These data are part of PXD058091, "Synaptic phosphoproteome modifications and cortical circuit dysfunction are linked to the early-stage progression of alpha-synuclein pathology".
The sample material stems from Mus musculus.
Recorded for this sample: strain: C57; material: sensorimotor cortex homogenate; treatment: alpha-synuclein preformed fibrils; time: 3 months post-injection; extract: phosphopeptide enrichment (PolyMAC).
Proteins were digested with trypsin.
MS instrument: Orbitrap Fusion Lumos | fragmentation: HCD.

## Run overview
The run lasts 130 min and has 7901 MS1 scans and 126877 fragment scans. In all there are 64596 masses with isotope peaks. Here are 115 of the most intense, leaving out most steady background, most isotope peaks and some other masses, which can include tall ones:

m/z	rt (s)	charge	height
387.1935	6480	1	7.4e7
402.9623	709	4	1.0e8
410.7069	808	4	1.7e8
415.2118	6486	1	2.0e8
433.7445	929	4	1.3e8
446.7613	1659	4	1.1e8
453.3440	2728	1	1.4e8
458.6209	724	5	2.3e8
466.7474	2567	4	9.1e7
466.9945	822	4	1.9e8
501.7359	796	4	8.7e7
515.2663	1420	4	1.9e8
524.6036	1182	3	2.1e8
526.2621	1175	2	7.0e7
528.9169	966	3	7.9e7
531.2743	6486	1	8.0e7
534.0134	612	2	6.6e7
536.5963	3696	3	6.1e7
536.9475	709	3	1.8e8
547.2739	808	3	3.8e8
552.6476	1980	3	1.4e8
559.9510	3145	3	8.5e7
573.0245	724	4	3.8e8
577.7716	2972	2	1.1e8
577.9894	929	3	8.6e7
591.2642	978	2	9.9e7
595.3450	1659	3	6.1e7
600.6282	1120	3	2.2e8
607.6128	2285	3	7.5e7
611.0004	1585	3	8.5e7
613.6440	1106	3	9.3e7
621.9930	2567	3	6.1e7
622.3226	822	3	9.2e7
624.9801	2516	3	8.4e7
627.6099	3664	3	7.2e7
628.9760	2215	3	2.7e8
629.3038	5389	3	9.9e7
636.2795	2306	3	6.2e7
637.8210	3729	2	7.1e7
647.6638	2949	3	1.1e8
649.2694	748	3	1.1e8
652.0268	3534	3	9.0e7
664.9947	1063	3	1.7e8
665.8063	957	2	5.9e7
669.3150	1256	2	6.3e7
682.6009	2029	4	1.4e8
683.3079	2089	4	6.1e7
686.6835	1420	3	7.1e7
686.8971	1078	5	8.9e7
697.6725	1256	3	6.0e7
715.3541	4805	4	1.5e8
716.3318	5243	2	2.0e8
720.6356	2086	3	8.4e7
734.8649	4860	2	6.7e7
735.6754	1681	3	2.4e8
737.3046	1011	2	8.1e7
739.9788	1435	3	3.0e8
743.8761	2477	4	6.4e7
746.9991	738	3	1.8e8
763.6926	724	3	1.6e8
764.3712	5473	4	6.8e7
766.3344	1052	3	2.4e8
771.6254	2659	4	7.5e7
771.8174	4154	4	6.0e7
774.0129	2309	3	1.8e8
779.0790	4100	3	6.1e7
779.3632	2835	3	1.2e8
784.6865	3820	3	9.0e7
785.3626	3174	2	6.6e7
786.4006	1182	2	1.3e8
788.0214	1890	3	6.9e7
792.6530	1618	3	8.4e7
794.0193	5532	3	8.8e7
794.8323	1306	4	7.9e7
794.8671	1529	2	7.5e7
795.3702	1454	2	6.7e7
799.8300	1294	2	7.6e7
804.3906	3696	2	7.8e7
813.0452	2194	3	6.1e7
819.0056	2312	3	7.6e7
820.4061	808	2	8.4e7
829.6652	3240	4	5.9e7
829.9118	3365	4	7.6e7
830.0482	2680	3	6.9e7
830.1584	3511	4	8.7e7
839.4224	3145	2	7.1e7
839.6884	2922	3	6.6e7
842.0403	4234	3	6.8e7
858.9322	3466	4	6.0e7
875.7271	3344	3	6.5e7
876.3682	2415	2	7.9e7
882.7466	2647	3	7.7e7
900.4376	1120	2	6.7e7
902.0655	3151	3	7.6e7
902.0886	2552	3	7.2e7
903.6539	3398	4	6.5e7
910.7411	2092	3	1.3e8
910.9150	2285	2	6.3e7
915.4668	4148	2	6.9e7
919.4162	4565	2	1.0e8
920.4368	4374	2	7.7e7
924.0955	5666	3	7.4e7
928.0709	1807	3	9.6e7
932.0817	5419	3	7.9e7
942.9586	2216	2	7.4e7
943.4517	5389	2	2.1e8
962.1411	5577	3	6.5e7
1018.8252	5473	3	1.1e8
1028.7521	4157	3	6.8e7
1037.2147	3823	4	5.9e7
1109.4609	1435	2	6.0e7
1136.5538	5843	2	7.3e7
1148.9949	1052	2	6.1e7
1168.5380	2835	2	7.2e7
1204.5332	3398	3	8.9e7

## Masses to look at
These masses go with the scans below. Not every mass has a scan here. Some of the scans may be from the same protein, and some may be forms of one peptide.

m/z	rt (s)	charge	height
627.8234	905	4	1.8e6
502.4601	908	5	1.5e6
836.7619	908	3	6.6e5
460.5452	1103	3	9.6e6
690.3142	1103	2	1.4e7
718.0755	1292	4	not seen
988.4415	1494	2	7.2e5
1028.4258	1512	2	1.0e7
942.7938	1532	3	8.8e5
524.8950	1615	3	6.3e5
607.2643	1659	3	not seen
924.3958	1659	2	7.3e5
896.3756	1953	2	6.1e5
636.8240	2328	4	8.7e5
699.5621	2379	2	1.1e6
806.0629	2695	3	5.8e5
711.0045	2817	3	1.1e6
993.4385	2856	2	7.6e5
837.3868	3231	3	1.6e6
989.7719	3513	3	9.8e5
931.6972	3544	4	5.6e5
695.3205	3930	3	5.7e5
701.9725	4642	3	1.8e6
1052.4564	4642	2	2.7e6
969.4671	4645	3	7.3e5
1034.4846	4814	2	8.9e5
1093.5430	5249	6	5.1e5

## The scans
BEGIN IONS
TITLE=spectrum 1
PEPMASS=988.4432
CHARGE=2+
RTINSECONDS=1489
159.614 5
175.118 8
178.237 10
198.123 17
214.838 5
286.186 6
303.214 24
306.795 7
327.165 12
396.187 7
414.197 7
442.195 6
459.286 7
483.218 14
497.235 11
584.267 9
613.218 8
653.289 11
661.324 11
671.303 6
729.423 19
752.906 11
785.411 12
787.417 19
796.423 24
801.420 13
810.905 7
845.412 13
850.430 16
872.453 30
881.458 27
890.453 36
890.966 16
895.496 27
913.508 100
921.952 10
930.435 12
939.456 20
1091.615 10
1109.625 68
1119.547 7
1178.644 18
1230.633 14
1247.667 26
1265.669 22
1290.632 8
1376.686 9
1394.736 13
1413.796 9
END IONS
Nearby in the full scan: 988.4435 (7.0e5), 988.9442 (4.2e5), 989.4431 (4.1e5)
Fragment matches:
y2-NH3 286.186
y2 303.214
b5 613.218
y6 729.423
y14++ 810.905
y15-H3PO4++ 845.412
y8-H2O 895.496
y8 913.508
precursor-H3PO4++ 939.456
y10-H2O 1091.615
y10 1109.625
y11-H3PO4 1178.644
y12-H3PO4 1265.669
y13-H3PO4 1394.736
Call: TSS[+79.9663]KESS[+79.9663]PVPSPTLDRK
Confidence in the match: 80%
Could also be: TS[+79.9663]SKESS[+79.9663]PVPSPTLDRK (prob. 5%); T[+79.9663]SSKESS[+79.9663]PVPSPTLDRK (prob. 5%)
The fragments leave the site open.
Source protein: Spectrin beta chain, non-erythrocytic 1 (Sptbn1, Q62261)

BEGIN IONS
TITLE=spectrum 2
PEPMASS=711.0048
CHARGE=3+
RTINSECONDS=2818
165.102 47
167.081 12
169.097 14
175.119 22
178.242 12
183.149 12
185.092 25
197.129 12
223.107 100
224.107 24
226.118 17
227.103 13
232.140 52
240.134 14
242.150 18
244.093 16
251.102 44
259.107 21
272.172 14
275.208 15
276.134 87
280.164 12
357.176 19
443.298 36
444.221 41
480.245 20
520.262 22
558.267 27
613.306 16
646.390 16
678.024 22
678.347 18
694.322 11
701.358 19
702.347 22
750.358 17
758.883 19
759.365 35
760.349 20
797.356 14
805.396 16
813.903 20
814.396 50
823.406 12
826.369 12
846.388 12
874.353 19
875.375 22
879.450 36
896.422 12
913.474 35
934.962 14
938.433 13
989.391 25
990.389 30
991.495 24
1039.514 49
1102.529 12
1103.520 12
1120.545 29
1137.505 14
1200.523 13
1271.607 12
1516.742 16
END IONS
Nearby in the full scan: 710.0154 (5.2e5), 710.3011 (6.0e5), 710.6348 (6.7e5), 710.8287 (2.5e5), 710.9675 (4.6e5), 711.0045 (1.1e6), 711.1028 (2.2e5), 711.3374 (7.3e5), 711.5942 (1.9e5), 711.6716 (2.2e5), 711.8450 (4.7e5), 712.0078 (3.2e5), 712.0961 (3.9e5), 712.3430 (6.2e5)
Fragment matches:
b2-NH3 259.107
y2 275.208
b2 276.134
int IQD 357.176
y5 646.390
precursor-H3PO4+++ 678.347
y12-H3PO4++ 701.358
y12++ 750.358
y13-H3PO4++ 758.883
b7-H3PO4 814.396
y15-H3PO4++ 879.450
b8-H3PO4 913.474
y8 991.495
y9-H2O 1102.529
y9-NH3 1103.520
y9 1120.545
y13-H3PO4 1516.742
Call: FQIQDIS[+79.9663]VETEDNKEKK
Confidence in the match: 98%
Source protein: Spectrin beta chain, non-erythrocytic 1 (Sptbn1, Q62261)

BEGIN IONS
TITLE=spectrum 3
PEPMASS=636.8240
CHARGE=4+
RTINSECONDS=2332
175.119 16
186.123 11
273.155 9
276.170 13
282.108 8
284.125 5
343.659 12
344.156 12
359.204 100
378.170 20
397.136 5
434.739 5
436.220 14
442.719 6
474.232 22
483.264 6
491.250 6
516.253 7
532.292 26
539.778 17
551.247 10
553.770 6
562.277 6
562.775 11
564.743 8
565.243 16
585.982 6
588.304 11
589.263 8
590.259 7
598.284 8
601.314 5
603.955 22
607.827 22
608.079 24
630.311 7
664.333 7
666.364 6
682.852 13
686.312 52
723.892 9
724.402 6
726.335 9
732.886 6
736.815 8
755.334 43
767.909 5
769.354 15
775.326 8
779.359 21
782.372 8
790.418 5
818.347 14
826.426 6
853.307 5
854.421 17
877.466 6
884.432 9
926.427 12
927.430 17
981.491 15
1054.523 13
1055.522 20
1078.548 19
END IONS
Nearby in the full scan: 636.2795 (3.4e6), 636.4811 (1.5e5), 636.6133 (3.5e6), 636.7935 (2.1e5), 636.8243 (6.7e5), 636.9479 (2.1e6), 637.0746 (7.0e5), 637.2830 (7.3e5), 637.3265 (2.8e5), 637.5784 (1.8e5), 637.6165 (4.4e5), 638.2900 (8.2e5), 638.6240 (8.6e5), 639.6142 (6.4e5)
Fragment matches:
y4 532.292
b13++ 682.852
b15++ 767.909
b8-CH4SO 790.418
a8 826.426
b8 854.421
b20++ 1055.522
Call: M[+15.9949]ERPGPGIKPGEVVATS[+79.9663]PLPC[+57.0215]KK
Confidence in the match: 75%
Could also be: M[+15.9949]ERPGPGIKPGEVVAT[+79.9663]SPLPC[+57.0215]KK (prob. 15%)
The fragments leave the site open.
Source protein: Inositol-3-phosphate synthase 1 (Isyna1, Q9JHU9)

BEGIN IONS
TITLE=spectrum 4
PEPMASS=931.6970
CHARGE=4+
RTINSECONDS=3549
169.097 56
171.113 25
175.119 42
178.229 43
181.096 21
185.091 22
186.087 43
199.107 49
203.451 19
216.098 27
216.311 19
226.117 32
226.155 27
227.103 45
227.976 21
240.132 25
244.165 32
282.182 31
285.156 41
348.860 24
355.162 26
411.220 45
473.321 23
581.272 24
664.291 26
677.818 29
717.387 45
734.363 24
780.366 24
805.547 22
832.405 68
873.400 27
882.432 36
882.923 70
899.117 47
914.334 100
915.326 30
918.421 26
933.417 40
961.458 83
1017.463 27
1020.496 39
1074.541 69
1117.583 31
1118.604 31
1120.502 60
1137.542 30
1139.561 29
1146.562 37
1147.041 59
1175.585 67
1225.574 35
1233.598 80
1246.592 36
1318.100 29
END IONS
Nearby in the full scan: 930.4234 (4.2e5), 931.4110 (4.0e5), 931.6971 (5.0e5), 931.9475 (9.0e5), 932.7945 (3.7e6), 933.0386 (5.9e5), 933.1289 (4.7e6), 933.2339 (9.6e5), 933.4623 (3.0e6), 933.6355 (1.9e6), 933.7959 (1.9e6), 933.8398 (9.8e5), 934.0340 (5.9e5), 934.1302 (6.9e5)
Fragment matches:
y1 175.119
b2 186.087
int PAL 282.182
b3 285.156
int PALE 411.220
y4 473.321
y6 717.387
y7 832.405
y8 961.458
y9 1074.541
b10 1120.502
y21-H2O++ 1137.542
y10 1175.585
b11 1233.598
Call: ANVVTS[+79.9663]PKENIPTPALESTESSNTTIEDEDVKAR at M+1
Confidence in the match: 75%
Could also be: ANVVT[+79.9663]SPKENIPTPALESTESSNTTIEDEDVKAR at M+1 (prob. 10%)
The fragments leave the site open.
Source protein: Calcium/calmodulin-dependent protein kinase II, delta (Camk2d, F6RWZ9)

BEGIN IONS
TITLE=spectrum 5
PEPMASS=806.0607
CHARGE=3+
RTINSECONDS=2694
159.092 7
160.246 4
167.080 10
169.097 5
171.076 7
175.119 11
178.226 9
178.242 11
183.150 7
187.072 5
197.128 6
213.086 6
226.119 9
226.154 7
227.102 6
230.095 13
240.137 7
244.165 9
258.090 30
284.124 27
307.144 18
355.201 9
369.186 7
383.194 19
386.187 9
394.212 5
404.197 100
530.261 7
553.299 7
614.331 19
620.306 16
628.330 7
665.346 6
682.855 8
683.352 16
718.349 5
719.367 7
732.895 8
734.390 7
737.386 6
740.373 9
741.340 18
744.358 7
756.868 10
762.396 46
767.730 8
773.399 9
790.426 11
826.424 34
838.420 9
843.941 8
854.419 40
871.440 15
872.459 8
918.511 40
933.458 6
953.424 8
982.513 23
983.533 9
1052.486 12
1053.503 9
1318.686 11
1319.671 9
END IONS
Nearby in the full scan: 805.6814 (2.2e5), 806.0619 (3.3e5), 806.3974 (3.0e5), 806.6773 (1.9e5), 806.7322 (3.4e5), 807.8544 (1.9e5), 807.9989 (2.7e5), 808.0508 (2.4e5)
Fragment matches:
b2-CH4SO 213.086
int PGE 284.124
y2 307.144
b3-CH4SO 369.186
int PGEV 383.194
y3-H2O 386.187
y3 404.197
int PGEVVA 553.299
y5 614.331
b13++ 682.855
y6-H3PO4 683.352
y14-H3PO4++ 732.895
b7 741.340
precursor-H3PO4+++ 773.399
b8-CH4SO 790.426
a8 826.424
y15++ 838.420
b8 854.419
b9-CH4SO 918.511
y8 953.424
b9 982.513
y9 1052.486
Call: M[+15.9949]ERPGPGIKPGEVVATS[+79.9663]PLPC[+57.0215]K
Confidence in the match: 85%
Source protein: Inositol-3-phosphate synthase 1 (Isyna1, Q9JHU9)

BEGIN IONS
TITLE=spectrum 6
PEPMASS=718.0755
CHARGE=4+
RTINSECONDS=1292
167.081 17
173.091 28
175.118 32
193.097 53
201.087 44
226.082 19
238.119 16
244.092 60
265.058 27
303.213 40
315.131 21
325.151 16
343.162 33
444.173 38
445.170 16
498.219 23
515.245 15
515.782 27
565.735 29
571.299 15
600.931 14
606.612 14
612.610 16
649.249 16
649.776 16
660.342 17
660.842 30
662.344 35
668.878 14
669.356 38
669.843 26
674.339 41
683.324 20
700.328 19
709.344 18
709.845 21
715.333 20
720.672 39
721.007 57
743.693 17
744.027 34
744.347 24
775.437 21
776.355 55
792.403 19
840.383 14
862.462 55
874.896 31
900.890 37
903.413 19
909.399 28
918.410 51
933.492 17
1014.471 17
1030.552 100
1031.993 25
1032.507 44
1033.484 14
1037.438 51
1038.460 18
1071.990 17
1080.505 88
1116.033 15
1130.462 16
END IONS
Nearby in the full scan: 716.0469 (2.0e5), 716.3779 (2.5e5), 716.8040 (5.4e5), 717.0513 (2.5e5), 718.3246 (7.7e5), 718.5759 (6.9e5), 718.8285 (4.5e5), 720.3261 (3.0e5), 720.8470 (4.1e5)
Fragment matches:
a2 173.091
y1 175.118
b2 201.087
y2 303.213
b3 315.131
int NEV-H2O 325.151
int NEV 343.162
b4 444.173
y9++ 515.782
y10-NH3++ 571.299
y5 662.344
y6 775.437
y21+++ 776.355
y14++ 792.403
y7 862.462
y8 933.492
y9 1030.552
y19++ 1031.993
Call: AENEVPS[+79.9663]PASSHHSSNQPASLTEEKR
Confidence in the match: 75%
Could also be: AENEVPSPAS[+79.9663]SHHSSNQPASLTEEKR (prob. 10%); AENEVPSPASS[+79.9663]HHSSNQPASLTEEKR (prob. 5%)
The fragments leave the site open.
Source protein: Membrane-associated guanylate kinase, WW and PDZ domain-containing protein 1 (Magi1, Q6RHR9)

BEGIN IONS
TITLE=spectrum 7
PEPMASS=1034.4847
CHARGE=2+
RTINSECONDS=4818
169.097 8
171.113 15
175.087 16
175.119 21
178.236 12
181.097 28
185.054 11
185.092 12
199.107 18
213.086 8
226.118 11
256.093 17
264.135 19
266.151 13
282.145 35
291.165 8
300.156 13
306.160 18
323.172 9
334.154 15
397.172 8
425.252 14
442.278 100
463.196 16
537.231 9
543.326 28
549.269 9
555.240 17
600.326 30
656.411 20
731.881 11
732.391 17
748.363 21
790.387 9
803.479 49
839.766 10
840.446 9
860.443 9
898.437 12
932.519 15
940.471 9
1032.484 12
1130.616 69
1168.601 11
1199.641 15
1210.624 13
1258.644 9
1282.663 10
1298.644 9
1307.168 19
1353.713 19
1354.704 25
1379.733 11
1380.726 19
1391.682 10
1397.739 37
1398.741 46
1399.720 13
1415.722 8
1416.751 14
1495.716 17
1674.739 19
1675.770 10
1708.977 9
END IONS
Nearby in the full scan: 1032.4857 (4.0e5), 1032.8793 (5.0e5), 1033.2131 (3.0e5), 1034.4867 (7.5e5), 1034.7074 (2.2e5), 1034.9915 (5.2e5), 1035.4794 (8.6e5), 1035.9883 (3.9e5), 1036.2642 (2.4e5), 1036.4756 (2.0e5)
Fragment matches:
int AP 169.097
int GL 171.113
y1 175.119
int PT-H2O 181.097
b2-H2O 185.054
int PT 199.107
b3-H2O 256.093
int PTT-H2O 282.145
int PTT 300.156
y4-NH3 425.252
y4 442.278
y5 543.326
b6-H2O 555.240
y11-H3PO4++ 600.326
y6 656.411
y13++ 748.363
y7 803.479
y8 932.519
y10 1130.616
y11-H3PO4 1199.641
y13-H3PO4 1397.739
y13-H3PO4 isotope 1398.741
y13 1495.716
Call: DSAPTTPTS[+79.9663]PTEFLTPGLR
Confidence in the match: 99%
Source protein: Sacsin (Sacs, Q9JLC8)

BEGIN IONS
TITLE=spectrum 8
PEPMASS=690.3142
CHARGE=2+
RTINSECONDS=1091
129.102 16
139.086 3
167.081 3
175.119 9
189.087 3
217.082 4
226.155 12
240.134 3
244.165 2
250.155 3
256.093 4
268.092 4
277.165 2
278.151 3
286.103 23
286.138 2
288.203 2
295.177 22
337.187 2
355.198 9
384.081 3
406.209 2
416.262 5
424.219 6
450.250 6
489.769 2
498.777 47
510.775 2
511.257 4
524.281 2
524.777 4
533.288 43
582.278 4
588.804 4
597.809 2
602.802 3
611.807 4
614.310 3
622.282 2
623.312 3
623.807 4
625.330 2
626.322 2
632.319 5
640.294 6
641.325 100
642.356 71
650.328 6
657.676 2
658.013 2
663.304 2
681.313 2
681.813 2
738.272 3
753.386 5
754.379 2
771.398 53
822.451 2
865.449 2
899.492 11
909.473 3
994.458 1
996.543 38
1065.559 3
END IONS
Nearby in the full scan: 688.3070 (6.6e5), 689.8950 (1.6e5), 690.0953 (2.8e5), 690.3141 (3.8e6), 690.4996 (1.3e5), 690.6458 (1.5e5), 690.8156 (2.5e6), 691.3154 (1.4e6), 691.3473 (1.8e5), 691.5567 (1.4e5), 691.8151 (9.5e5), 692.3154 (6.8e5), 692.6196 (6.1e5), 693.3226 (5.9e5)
Fragment matches:
y1 175.119
a2 189.087
b2 217.082
int PK 226.155
b3-H3PO4 286.103
y2 288.203
int PKE-H2O 337.187
int PKE 355.198
b3 384.081
y3 416.262
y7++ 450.250
y8-H2O++ 489.769
y8++ 498.777
y9-H3PO4++ 533.288
y9++ 582.278
y10-H3PO4++ 597.809
y5-NH3 625.330
b6-H3PO4 640.294
precursor-H3PO4++ 641.325
y5 642.356
precursor-H2O++ 681.313
precursor-H2O++ isotope 681.813
b6 738.272
y6-H2O 753.386
y6-NH3 754.379
y6 771.398
y7 899.492
y8 996.543
y9-H3PO4 1065.559
Call: SES[+79.9663]PKEPEQLR
Confidence in the match: 99%
Source protein: Heterogeneous nuclear ribonucleoprotein A1 (Hnrnpa1, P49312)

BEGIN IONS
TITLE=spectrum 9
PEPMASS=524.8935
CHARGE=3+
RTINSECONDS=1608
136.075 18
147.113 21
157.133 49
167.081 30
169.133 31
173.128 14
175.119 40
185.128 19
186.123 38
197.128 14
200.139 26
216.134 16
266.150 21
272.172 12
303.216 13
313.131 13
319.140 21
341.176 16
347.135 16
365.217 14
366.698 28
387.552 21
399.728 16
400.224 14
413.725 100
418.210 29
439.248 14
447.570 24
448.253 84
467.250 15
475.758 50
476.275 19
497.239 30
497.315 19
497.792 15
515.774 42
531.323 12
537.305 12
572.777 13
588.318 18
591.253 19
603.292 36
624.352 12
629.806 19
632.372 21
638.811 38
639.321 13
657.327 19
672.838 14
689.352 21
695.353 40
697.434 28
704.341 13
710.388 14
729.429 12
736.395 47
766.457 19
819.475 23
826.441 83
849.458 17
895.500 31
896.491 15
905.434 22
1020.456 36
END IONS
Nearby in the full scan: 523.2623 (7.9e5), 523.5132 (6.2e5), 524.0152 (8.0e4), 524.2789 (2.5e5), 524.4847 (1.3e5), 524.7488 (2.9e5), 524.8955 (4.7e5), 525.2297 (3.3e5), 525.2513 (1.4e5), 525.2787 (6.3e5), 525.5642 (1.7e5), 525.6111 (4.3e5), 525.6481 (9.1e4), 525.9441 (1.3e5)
Fragment matches:
y1 147.113
y2 303.216
y6++ 365.217
y7-H3PO4++ 399.728
y3-H2O 400.224
y8-H3PO4++ 448.253
y8++ 497.239
y9-H3PO4++ 497.792
y4 531.323
y11-H3PO4++ 629.806
y5 632.372
y6 729.429
y8-H3PO4 895.500
Call: ESS[+79.9663]PVPS[+79.9663]PTLDRK
Confidence in the match: 80%
Could also be: ES[+79.9663]SPVPS[+79.9663]PTLDRK (prob. 20%)
The fragments leave the site open.
Source protein: Spectrin beta chain, non-erythrocytic 1 (Sptbn1, Q62261)

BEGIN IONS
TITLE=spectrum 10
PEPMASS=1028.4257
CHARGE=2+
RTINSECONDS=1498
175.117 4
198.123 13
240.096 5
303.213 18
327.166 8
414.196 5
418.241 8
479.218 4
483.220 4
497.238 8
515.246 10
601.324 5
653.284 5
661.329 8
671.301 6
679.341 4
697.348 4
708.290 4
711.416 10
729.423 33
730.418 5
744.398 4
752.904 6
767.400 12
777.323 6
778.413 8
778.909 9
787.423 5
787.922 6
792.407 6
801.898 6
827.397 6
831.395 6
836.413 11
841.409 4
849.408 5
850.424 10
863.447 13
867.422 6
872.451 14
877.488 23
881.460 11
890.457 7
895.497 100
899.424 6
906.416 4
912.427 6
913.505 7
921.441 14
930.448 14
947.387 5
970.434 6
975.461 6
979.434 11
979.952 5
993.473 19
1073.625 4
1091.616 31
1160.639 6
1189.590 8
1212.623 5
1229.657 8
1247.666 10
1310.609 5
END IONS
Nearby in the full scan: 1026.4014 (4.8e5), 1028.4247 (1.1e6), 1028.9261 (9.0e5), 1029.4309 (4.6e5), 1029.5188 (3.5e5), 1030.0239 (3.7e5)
Fragment matches:
y2 303.213
y3 418.241
y8++ 497.238
b5-H3PO4 515.246
y6-H2O 711.416
y6 729.423
y14-H3PO4++ 801.898
y8-H3PO4 895.497
y8-H2O 975.461
precursor-H3PO4++ 979.434
y8 993.473
y10-H3PO4 1091.616
y10 1189.590
Call: T[+79.9663]SSKESS[+79.9663]PVPS[+79.9663]PTLDRK
Confidence in the match: 25%
Could also be: TSS[+79.9663]KESS[+79.9663]PVPS[+79.9663]PTLDRK (prob. 20%); TS[+79.9663]SKESS[+79.9663]PVPS[+79.9663]PTLDRK (prob. 15%); TSS[+79.9663]KES[+79.9663]SPVPS[+79.9663]PTLDRK (prob. 10%)
The fragments leave the site open.
Source protein: Spectrin beta chain, non-erythrocytic 1 (Sptbn1, Q62261), if the peptide is right

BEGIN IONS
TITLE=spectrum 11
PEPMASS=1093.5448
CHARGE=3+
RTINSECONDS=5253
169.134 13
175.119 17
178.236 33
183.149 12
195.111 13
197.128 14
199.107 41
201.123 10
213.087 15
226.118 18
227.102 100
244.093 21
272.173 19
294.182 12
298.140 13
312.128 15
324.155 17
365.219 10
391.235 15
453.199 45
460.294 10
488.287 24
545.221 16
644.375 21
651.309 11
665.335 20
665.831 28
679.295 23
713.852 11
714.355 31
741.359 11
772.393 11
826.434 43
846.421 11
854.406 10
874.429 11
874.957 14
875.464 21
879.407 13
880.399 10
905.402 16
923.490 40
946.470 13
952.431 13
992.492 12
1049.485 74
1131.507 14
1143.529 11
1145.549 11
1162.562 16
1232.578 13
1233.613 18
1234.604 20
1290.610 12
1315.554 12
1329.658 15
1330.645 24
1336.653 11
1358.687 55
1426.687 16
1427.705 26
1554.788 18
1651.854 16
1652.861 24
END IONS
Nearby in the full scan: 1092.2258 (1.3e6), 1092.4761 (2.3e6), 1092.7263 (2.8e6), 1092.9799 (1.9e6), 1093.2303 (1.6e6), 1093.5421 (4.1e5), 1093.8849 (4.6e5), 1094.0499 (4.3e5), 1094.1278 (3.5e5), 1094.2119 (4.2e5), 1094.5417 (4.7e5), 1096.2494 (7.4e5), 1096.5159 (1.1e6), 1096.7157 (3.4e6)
Fragment matches:
y1 175.119
int VPP 294.182
int PPAV 365.219
int VPPP 391.235
int PPPPV 488.287
y16++ 826.434
y17++ 874.957
y17++ isotope 875.464
y18++ 923.490
y9 952.431
y10 1049.485
y11-NH3 1145.549
y11 1162.562
y13 1358.687
y15 1554.788
y16 1651.854
y16 isotope 1652.861
Call: VSTETSS[+79.9663]PLSPPAVPPPPVPVLPGTSSSQTER
Confidence in the match: 25%
Could also be: VS[+79.9663]TETSSPLSPPAVPPPPVPVLPGTSSSQTER (prob. 15%); VSTETSSPLS[+79.9663]PPAVPPPPVPVLPGTSSSQTER (prob. 15%); VSTETS[+79.9663]SPLSPPAVPPPPVPVLPGTSSSQTER (prob. 10%)
The fragments leave the site open.
Source protein: Ras and Rab interactor 1 (Rin1, Q921Q7), if the peptide is right

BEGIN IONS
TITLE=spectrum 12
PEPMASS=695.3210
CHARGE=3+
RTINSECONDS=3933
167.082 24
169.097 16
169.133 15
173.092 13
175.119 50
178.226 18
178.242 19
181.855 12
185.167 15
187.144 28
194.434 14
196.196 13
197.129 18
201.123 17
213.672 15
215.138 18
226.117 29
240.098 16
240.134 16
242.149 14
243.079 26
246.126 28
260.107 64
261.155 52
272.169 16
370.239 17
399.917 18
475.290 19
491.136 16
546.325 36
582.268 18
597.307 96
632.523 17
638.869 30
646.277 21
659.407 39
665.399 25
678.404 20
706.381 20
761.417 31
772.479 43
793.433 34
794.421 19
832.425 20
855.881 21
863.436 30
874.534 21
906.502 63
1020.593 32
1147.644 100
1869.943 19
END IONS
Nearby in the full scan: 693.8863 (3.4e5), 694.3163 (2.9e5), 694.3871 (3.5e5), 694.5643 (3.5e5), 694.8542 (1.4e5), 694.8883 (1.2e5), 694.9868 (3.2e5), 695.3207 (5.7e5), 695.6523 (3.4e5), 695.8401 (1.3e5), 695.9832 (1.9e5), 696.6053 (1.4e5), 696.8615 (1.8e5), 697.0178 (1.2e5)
Fragment matches:
b2 260.107
y2 261.155
y4 475.290
y5 546.325
y6 659.407
y7 772.479
y15++ 855.881
y16-H3PO4++ 863.436
Call: VC[+57.0215]IDSEHSS[+79.9663]DTLLATLNK at M+1
Confidence in the match: 35%
Could also be: VC[+57.0215]IDSEHS[+79.9663]SDTLLATLNK at M+1 (prob. 35%); VC[+57.0215]IDS[+79.9663]EHSSDTLLATLNK at M+1 (prob. 15%)
The fragments leave the site open.
Source protein: Copper transport protein ATOX1 (Atox1, O08997)

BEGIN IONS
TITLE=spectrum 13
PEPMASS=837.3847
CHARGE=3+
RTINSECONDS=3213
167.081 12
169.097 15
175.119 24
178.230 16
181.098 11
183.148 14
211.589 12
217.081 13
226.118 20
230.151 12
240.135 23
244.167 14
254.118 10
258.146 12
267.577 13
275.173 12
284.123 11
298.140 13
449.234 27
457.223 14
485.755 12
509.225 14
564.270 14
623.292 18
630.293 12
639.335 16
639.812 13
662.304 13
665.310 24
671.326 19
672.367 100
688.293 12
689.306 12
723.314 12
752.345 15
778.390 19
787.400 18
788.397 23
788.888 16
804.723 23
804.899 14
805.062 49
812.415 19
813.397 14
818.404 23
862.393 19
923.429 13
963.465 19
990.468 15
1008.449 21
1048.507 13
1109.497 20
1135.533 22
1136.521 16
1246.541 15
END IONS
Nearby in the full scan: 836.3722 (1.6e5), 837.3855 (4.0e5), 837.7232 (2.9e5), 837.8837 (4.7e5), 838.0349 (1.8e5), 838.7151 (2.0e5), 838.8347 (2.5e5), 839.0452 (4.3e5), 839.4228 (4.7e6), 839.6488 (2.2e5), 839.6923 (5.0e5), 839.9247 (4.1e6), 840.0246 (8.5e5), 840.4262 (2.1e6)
Fragment matches:
y1 175.119
b5 457.223
b7-H3PO4 623.292
b12-H3PO4++ 639.335
y6 672.367
b13-NH3++ 723.314
y7 787.400
precursor-H3PO4+++ 804.723
precursor-H3PO4+++ isotope 805.062
b15-H3PO4++ 813.397
b15++ 862.393
b10-H3PO4 963.465
y9 1048.507
y10 1135.533
Call: GAGDRPS[+79.9663]PKDKWSNFDPTGLER
Confidence in the match: 90%
Source protein: ATPase family AAA domain-containing protein 3A (Atad3a, Q925I1)

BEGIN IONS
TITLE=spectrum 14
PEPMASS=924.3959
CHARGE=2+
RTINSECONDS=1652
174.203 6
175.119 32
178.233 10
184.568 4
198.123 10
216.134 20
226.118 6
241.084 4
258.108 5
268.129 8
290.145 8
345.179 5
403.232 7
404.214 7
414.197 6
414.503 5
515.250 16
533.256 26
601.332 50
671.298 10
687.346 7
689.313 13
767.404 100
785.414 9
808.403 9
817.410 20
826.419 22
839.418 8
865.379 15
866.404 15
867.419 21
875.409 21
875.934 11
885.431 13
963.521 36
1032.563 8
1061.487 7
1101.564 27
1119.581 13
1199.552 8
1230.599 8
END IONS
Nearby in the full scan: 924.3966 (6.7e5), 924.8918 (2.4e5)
Fragment matches:
y1 175.119
int SK-H2O 198.123
int SK 216.134
b3-H2O 258.108
y2 290.145
int SKE 345.179
y3 403.232
b4 404.214
b5-H2O 515.250
b5 533.256
y5 601.332
b7-H3PO4 689.313
y7-H3PO4 767.404
y7 865.379
precursor-H3PO4++ 875.409
b9-H3PO4 885.431
y9-H3PO4 963.521
Call: TSSKESS[+79.9663]PVPS[+79.9663]PTLDR
Confidence in the match: 85%
Could also be: TSSKES[+79.9663]SPVPS[+79.9663]PTLDR (prob. 15%)
The fragments leave the site open.
Source protein: Spectrin beta chain, non-erythrocytic 1 (Sptbn1, Q62261)

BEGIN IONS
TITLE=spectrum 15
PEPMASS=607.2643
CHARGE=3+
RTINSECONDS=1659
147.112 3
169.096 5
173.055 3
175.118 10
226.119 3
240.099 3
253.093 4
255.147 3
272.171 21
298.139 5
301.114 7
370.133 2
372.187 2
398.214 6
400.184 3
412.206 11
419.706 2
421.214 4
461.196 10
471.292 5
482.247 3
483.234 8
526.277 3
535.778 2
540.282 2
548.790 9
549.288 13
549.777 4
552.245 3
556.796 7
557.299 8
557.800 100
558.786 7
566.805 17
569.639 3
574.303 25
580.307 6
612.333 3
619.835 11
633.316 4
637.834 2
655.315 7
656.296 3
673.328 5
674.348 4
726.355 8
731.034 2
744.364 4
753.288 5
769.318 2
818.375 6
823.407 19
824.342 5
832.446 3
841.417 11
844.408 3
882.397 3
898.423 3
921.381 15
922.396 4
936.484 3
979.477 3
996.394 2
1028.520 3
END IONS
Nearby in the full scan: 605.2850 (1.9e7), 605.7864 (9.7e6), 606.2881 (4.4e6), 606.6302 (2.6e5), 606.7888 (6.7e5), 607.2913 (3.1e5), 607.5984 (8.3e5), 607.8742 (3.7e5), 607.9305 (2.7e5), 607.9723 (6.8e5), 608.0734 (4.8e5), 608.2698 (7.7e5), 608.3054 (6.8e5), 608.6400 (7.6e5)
Fragment matches:
b2 173.055
y1 175.118
y2-NH3 255.147
y2 272.171
int PAE 298.139
b3 301.114
a4 372.187
y4-H3PO4 398.214
b4 400.184
y8-H3PO4++ 412.206
y8++ 461.196
y5-H3PO4 526.277
y6-H3PO4 655.315
y7-H3PO4 726.355
y6 753.288
b8-NH3 769.318
y8-H3PO4 823.407
y7 824.342
b9-NH3 882.397
y8 921.381
y9-H3PO4 936.484
Call: GDQVSQNGLPAEQGS[+79.9663]PR
Confidence in the match: 90%
Source protein: Spectrin beta chain, non-erythrocytic 1 (Sptbn1, Q62261)

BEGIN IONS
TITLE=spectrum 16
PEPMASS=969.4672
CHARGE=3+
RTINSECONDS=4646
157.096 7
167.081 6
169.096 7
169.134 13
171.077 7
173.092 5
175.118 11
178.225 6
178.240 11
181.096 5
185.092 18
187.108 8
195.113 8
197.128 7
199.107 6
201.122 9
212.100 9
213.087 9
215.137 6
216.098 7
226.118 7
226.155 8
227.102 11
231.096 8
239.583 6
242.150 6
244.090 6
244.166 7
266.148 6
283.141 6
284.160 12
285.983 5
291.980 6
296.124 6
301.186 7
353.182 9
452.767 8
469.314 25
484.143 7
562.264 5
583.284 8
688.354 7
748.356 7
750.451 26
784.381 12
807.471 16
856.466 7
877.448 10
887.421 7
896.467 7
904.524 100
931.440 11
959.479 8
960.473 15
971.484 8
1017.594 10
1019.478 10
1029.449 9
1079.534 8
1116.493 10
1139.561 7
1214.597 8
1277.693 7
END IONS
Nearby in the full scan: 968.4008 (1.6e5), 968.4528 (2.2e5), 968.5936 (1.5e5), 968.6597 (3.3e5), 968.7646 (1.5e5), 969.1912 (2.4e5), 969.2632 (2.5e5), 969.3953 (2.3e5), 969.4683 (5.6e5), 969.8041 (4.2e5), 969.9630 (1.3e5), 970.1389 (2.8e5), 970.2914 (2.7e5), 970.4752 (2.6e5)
Fragment matches:
a2 216.098
b2 244.090
int SPV-H2O 266.148
int SPV 284.160
y9++ 452.767
y4 469.314
y7 750.451
b7-H3PO4 784.381
y8 807.471
y9 904.524
b11-H3PO4 1214.597
y12 1277.693
Call: NES[+79.9663]KETLFSPVSTEEMLPGPPSPPKK
Confidence in the match: 35%
Could also be: NESKET[+79.9663]LFSPVSTEEMLPGPPSPPKK (prob. 20%); NESKETLFS[+79.9663]PVSTEEMLPGPPSPPKK (prob. 20%); NESKETLFSPVS[+79.9663]TEEMLPGPPSPPKK (prob. 10%)
The fragments leave the site open.
Source protein: Solute carrier family 15 member 2 (Slc15a2, Q9ES07)

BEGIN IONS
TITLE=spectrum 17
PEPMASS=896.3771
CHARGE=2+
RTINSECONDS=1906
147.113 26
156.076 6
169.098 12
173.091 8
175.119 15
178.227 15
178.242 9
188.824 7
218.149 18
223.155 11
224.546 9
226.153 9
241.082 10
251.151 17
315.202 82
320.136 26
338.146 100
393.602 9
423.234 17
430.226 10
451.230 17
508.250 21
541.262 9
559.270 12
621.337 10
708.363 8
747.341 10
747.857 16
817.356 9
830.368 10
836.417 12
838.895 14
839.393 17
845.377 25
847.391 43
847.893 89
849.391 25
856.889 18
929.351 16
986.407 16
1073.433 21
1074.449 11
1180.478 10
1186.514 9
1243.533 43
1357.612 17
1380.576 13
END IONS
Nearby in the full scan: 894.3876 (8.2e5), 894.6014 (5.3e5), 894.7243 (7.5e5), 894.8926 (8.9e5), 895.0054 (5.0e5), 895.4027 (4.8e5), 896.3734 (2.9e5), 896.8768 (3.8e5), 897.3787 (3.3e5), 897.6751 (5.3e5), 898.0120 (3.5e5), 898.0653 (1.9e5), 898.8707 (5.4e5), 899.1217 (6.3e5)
Fragment matches:
y1 147.113
int PA 169.098
a2 173.091
y2 218.149
int HL-CO 223.155
int HL 251.151
y3 315.202
b3-H2O 320.136
b3 338.146
a4 423.234
y4 430.226
b4 451.230
b5 508.250
y5-H2O 541.262
y5 559.270
b6 621.337
b7 708.363
y15-H3PO4++ 747.341
b9 836.417
precursor-H3PO4++ 847.391
y10-H3PO4 986.407
y11-H3PO4 1073.433
y12-H3PO4 1186.514
y13-H3PO4 1243.533
Call: AEHLGLSGADS[+79.9663]DEDPAK
Confidence in the match: 99%
Source protein: Protein cordon-bleu (Cobl, Q5NBX1)

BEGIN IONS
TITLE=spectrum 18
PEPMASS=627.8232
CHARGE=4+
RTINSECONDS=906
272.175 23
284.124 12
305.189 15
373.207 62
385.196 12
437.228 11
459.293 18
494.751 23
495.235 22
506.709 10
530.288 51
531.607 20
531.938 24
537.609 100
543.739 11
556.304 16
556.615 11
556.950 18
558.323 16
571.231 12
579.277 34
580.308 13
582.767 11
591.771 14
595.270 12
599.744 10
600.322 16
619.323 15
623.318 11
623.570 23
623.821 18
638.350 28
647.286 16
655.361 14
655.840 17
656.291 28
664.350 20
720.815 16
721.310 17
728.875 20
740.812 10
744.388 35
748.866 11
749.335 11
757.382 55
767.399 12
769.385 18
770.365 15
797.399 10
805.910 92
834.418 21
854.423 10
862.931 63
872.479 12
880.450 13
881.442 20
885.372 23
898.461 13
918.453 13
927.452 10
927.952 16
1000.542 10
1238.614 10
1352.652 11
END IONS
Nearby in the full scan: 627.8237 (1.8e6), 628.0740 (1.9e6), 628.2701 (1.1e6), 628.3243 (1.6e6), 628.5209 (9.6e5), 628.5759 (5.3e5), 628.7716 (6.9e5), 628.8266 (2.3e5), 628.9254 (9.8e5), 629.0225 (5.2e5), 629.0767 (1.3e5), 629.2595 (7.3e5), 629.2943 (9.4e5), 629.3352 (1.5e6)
Fragment matches:
int PGE 284.124
y3 373.207
y15+++ 537.609
b5 556.304
y16+++ 556.615
y16+++ isotope 556.950
y5 558.323
y11++ 600.322
precursor-H2O++++ 623.318
precursor-NH3++++ 623.570
precursor-NH3++++ isotope 623.821
b6-NH3 638.350
y12-NH3++ 655.840
y12++ 664.350
y13++ 728.875
y7 744.388
y14-NH3++ 748.866
y14++ 757.382
b7-NH3 767.399
y15-NH3++ 797.399
y15++ 805.910
y16++ 834.418
y17-NH3++ 854.423
y17++ 862.931
y8 872.479
b9-H2O 880.450
b9-NH3 881.442
b9 898.461
y18-H2O++ 918.453
y18++ 927.452
y18++ isotope 927.952
y9 1000.542
Call: QGKLEVEGGPGEQAQQKGEGKPEK
Confidence in the match: 99%
Source protein: Transcription elongation factor A protein-like 5 (Tceal5, Q8CCT4)

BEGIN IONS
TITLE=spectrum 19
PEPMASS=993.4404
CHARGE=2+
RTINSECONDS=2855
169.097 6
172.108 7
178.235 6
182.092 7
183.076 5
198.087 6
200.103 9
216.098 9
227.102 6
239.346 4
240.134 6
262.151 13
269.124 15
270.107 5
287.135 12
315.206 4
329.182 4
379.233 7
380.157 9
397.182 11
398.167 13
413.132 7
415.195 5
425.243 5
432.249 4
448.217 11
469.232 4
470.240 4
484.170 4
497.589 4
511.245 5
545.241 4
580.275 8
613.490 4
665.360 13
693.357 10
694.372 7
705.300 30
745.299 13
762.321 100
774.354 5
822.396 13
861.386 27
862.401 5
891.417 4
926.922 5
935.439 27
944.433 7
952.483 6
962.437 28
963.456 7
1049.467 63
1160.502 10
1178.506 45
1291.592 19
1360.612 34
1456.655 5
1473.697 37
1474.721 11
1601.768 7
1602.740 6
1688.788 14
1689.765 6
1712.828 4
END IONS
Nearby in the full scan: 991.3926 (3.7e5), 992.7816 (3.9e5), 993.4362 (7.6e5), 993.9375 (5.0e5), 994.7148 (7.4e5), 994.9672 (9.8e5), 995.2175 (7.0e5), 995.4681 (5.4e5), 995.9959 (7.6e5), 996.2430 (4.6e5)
Fragment matches:
a2 172.108
b2-H2O 182.092
b2-NH3 183.076
int SQ-H2O 198.087
b2 200.103
int SQ 216.098
y2 262.151
b3-H2O 269.124
b3-NH3 270.107
b3 287.135
int SQL 329.182
b4-H2O 397.182
b4-NH3 398.167
b4 415.195
y4 448.217
b5-NH3 511.245
y6 705.300
y7-NH3 745.299
y7 762.321
y8 861.386
y9 962.437
y10 1049.467
y11-H2O 1160.502
y11 1178.506
y12 1291.592
b13-H2O 1360.612
y14-H3PO4 1473.697
y15-H3PO4 1601.768
y16-H3PO4 1688.788
Call: QASQLS[+79.9663]LESTVGPC[+57.0215]GERS
Confidence in the match: 99%
Source protein: Regulating synaptic membrane exocytosis protein 4 (Rims4, P60191)

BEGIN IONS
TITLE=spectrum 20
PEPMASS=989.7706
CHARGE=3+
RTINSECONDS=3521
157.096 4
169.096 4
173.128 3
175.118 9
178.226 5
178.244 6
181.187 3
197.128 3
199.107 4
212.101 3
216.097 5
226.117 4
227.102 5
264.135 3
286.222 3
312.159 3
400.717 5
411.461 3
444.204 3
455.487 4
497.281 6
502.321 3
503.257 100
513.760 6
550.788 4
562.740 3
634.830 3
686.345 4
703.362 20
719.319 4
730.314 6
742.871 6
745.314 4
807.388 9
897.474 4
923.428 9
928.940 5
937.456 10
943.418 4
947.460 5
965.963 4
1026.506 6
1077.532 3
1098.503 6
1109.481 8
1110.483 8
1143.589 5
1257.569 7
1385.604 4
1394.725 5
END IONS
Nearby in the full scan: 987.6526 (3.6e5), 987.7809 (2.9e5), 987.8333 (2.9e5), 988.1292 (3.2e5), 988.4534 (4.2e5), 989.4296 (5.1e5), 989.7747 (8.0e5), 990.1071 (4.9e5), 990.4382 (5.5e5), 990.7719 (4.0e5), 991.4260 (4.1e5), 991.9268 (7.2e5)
Fragment matches:
y1 175.118
int PV 197.128
int PE-CO 199.107
int SQ 216.097
int PE 227.102
b5 497.281
y5 503.257
b10-H3PO4++ 513.760
b10++ 562.740
b7-H3PO4 703.362
b9-H3PO4 897.474
y9 923.428
b10-H3PO4 1026.506
y11 1109.481
y11 isotope 1110.483
y13 1385.604
Call: GSPVRHS[+79.9663]PPELSQEEFGESFADPGSSR at M+1
Confidence in the match: 70%
Could also be: GSPVRHS[+79.9663]PPELSQ[+0.9840]EEFGESFADPGSSR (prob. 15%)
Deamidation and a 13C precursor both add about 1 Da.
Source protein: Protein transport protein Sec16A (Sec16a, E9QAT4)

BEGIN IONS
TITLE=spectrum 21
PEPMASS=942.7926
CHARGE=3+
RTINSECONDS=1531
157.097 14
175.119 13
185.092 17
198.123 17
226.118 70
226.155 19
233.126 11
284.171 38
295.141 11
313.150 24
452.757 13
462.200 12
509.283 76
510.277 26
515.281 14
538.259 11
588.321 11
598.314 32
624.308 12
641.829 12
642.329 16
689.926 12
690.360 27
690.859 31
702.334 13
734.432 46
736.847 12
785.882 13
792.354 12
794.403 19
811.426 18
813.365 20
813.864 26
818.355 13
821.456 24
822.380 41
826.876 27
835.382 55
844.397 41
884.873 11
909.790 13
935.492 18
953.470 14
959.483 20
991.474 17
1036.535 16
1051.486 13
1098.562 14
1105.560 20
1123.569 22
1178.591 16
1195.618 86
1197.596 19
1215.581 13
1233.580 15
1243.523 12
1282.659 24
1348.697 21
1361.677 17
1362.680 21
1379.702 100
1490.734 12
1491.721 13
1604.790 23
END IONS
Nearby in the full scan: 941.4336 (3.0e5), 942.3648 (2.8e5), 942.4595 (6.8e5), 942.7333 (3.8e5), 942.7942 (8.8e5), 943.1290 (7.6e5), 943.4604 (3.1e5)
Fragment matches:
int SP-CO 157.097
int SP 185.092
int PQ-CO 198.123
int PQ 226.118
int PK 226.155
y2 284.171
int PQS-H2O 295.141
int PQS 313.150
int SPYN 462.200
y4 509.283
b5 515.281
int PQSPQ 538.259
int PKPQH 588.321
y10++ 598.314
y11++ 641.829
y11++ isotope 642.329
y12++ 690.360
y12++ isotope 690.859
y6 734.432
y14-NH3++ 794.403
b8-H3PO4 811.426
y7 821.456
precursor-H3PO4+++ 909.790
y8 935.492
b10-H3PO4 1036.535
y9 1098.562
b11-H3PO4 1123.569
y10-NH3 1178.591
y10 1195.618
y11 1282.659
b13-H3PO4 1348.697
y12-H2O 1361.677
y12-NH3 1362.680
y12 1379.702
y13-NH3 1490.734
y14 1604.790
Call: AVKDTLS[+79.9663]NPQSPQPSPYNSPKPQHK at M+1
Confidence in the match: 65%
Could also be: AVKDTLSNPQS[+79.9663]PQPSPYNSPKPQHK at M+1 (prob. 15%); AVKDTLS[+79.9663]NPQSPQ[+0.9840]PSPYNSPKPQHK (prob. 10%)
Source protein: E3 ubiquitin-protein ligase NEDD4-like (Nedd4l, Q8CFI0)

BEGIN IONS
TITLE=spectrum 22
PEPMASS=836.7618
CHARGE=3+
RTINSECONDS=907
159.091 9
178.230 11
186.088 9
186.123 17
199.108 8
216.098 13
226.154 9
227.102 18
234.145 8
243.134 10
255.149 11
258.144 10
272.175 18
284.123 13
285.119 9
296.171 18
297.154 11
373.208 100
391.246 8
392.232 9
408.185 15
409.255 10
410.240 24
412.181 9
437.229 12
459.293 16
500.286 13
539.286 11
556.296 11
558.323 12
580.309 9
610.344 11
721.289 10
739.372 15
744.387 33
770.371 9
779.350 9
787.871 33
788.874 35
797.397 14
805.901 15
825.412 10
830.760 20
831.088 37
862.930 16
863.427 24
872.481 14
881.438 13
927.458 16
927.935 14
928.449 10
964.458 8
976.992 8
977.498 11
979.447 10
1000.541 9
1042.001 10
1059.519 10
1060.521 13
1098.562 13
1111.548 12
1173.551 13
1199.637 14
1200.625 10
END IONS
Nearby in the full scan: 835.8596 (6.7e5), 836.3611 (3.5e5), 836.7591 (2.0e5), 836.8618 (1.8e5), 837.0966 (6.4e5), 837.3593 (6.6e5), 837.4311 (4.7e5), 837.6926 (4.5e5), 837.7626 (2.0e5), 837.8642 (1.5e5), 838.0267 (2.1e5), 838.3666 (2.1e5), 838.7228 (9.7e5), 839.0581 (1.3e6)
Same neutral mass as scan 18, in a different charge state and at about the same time. The peaks in common include scan 18's y3, y5, y7, y8, y9, y15++, y17++ and y18++.
Fragment matches:
b2 186.088
int GK 186.123
int PE-CO 199.108
int KP 226.154
int PE 227.102
int LE 243.134
y2-H2O 258.144
int PGE 284.123
b3-H2O 296.171
b3-NH3 297.154
y3 373.208
b4-H2O 409.255
b4-NH3 410.240
int PGEQ 412.181
b5-NH3 539.286
y5 558.323
y7 744.387
y15-NH3++ 797.397
y15++ 805.901
y16-H2O++ 825.412
precursor-H2O+++ 830.760
precursor-NH3+++ 831.088
y17++ 862.930
y17++ isotope 863.427
y8 872.481
b9-NH3 881.438
y18++ 927.458
y19++ 976.992
b10-H2O 977.498
y9 1000.541
y11 1199.637
Call: QGKLEVEGGPGEQAQQKGEGKPEK
Confidence in the match: 90%
Source protein: Transcription elongation factor A protein-like 5 (Tceal5, Q8CCT4)

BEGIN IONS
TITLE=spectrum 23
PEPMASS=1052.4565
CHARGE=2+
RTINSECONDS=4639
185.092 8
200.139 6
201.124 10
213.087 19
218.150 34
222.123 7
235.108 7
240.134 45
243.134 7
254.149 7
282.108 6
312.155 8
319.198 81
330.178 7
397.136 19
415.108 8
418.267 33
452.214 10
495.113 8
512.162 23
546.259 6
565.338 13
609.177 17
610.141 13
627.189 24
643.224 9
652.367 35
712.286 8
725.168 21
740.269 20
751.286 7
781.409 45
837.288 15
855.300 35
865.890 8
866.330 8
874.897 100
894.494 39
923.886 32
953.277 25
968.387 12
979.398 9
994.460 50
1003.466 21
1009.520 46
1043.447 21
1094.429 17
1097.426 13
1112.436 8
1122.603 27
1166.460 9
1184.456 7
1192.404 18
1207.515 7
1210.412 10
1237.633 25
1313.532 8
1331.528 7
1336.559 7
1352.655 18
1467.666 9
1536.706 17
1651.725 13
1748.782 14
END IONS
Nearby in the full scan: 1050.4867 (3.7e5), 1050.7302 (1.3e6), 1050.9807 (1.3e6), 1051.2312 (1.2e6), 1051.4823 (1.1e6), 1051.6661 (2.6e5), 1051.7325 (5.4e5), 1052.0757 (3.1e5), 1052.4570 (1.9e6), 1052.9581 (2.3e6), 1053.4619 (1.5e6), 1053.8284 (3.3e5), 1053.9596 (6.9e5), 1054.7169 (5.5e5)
Fragment matches:
int PD-CO 185.092
y2-H2O 200.139
y2-NH3 201.124
int PD 213.087
y2 218.150
int SF 235.108
b2-H2O 240.134
int IE 243.134
y3 319.198
y4 418.267
b4-H2O 452.214
int PDS[+79.9663]D 495.113
y5 565.338
int PDS[+79.9663]DD 610.141
y6 652.367
int PDS[+79.9663]DDD 725.168
y7 781.409
y16-H3PO4++ 874.897
y8 894.494
y16++ 923.886
b17++ 979.398
precursor-H3PO4++ 1003.466
y9 1009.520
precursor-H2O++ 1043.447
b10-H3PO4 1112.436
y10 1122.603
b10-H2O 1192.404
b10 1210.412
y11 1237.633
y12 1352.655
y14-H3PO4 1536.706
y15-H3PO4 1651.725
y16-H3PO4 1748.782
Call: EKPDS[+79.9663]DDDLDIESFVTAK
Confidence in the match: 99%
Source protein: Leucine zipper protein 1 (Luzp1, Q8R4U7)

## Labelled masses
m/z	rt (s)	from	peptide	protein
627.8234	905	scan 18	QGKLEVEGGPGEQAQQKGEGKPEK	Tceal5
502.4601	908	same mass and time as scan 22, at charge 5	QGKLEVEGGPGEQAQQKGEGKPEK	Tceal5
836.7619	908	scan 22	QGKLEVEGGPGEQAQQKGEGKPEK	Tceal5
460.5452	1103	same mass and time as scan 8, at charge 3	SES[+79.9663]PKEPEQLR	Hnrnpa1
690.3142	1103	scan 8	SES[+79.9663]PKEPEQLR	Hnrnpa1
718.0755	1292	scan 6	AENEVPS[+79.9663]PASSHHSSNQPASLTEEKR (site uncertain)	Magi1
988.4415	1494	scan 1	TSS[+79.9663]KESS[+79.9663]PVPSPTLDRK (site uncertain)	Sptbn1
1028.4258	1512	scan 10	T[+79.9663]SSKESS[+79.9663]PVPS[+79.9663]PTLDRK (only a guess)	Sptbn1, if the peptide is right
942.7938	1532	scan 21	AVKDTLS[+79.9663]NPQSPQPSPYNSPKPQHK at M+1 (modification uncertain)	Nedd4l
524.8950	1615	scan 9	ESS[+79.9663]PVPS[+79.9663]PTLDRK (site uncertain)	Sptbn1
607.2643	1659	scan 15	GDQVSQNGLPAEQGS[+79.9663]PR	Sptbn1
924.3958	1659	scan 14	TSSKESS[+79.9663]PVPS[+79.9663]PTLDR (site uncertain)	Sptbn1
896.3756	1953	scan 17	AEHLGLSGADS[+79.9663]DEDPAK	Cobl
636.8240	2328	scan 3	M[+15.9949]ERPGPGIKPGEVVATS[+79.9663]PLPC[+57.0215]KK (site uncertain)	Isyna1
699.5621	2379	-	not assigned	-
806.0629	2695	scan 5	M[+15.9949]ERPGPGIKPGEVVATS[+79.9663]PLPC[+57.0215]K	Isyna1
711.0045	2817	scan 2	FQIQDIS[+79.9663]VETEDNKEKK	Sptbn1
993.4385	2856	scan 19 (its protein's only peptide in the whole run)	QASQLS[+79.9663]LESTVGPC[+57.0215]GERS	Rims4 (rests on one peptide)
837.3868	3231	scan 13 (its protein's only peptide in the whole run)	GAGDRPS[+79.9663]PKDKWSNFDPTGLER	Atad3a (rests on one peptide)
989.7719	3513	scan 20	GSPVRHS[+79.9663]PPELSQEEFGESFADPGSSR at M+1 (uncertain)	Sec16a
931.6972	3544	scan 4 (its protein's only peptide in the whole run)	ANVVTS[+79.9663]PKENIPTPALESTESSNTTIEDEDVKAR at M+1 (site uncertain)	Camk2d (rests on one peptide)
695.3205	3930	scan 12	VC[+57.0215]IDSEHSS[+79.9663]DTLLATLNK at M+1 (site uncertain)	Atox1
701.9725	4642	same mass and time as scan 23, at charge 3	EKPDS[+79.9663]DDDLDIESFVTAK	Luzp1
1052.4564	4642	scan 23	EKPDS[+79.9663]DDDLDIESFVTAK	Luzp1
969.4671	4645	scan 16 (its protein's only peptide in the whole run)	NES[+79.9663]KETLFSPVSTEEMLPGPPSPPKK (site uncertain)	Slc15a2 (rests on one peptide)
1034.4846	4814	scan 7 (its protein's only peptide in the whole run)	DSAPTTPTS[+79.9663]PTEFLTPGLR	Sacs (rests on one peptide)
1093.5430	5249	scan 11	VSTETSS[+79.9663]PLSPPAVPPPPVPVLPGTSSSQTER (only a guess)	Rin1, if the peptide is right

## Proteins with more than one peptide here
- Scans 1, 2, 9, 14 and 15: 5 peptides of Spectrin beta chain, non-erythrocytic 1 (Sptbn1, Q62261). These scans cover residues 157-173, 2123-2139 and 2158-2174 of its 2363 residues. Scan 10 may belong here too.
- Scans 3 and 5: 2 peptides of Inositol-3-phosphate synthase 1 (Isyna1, Q9JHU9). These scans cover residues 508-530 of its 557 residues.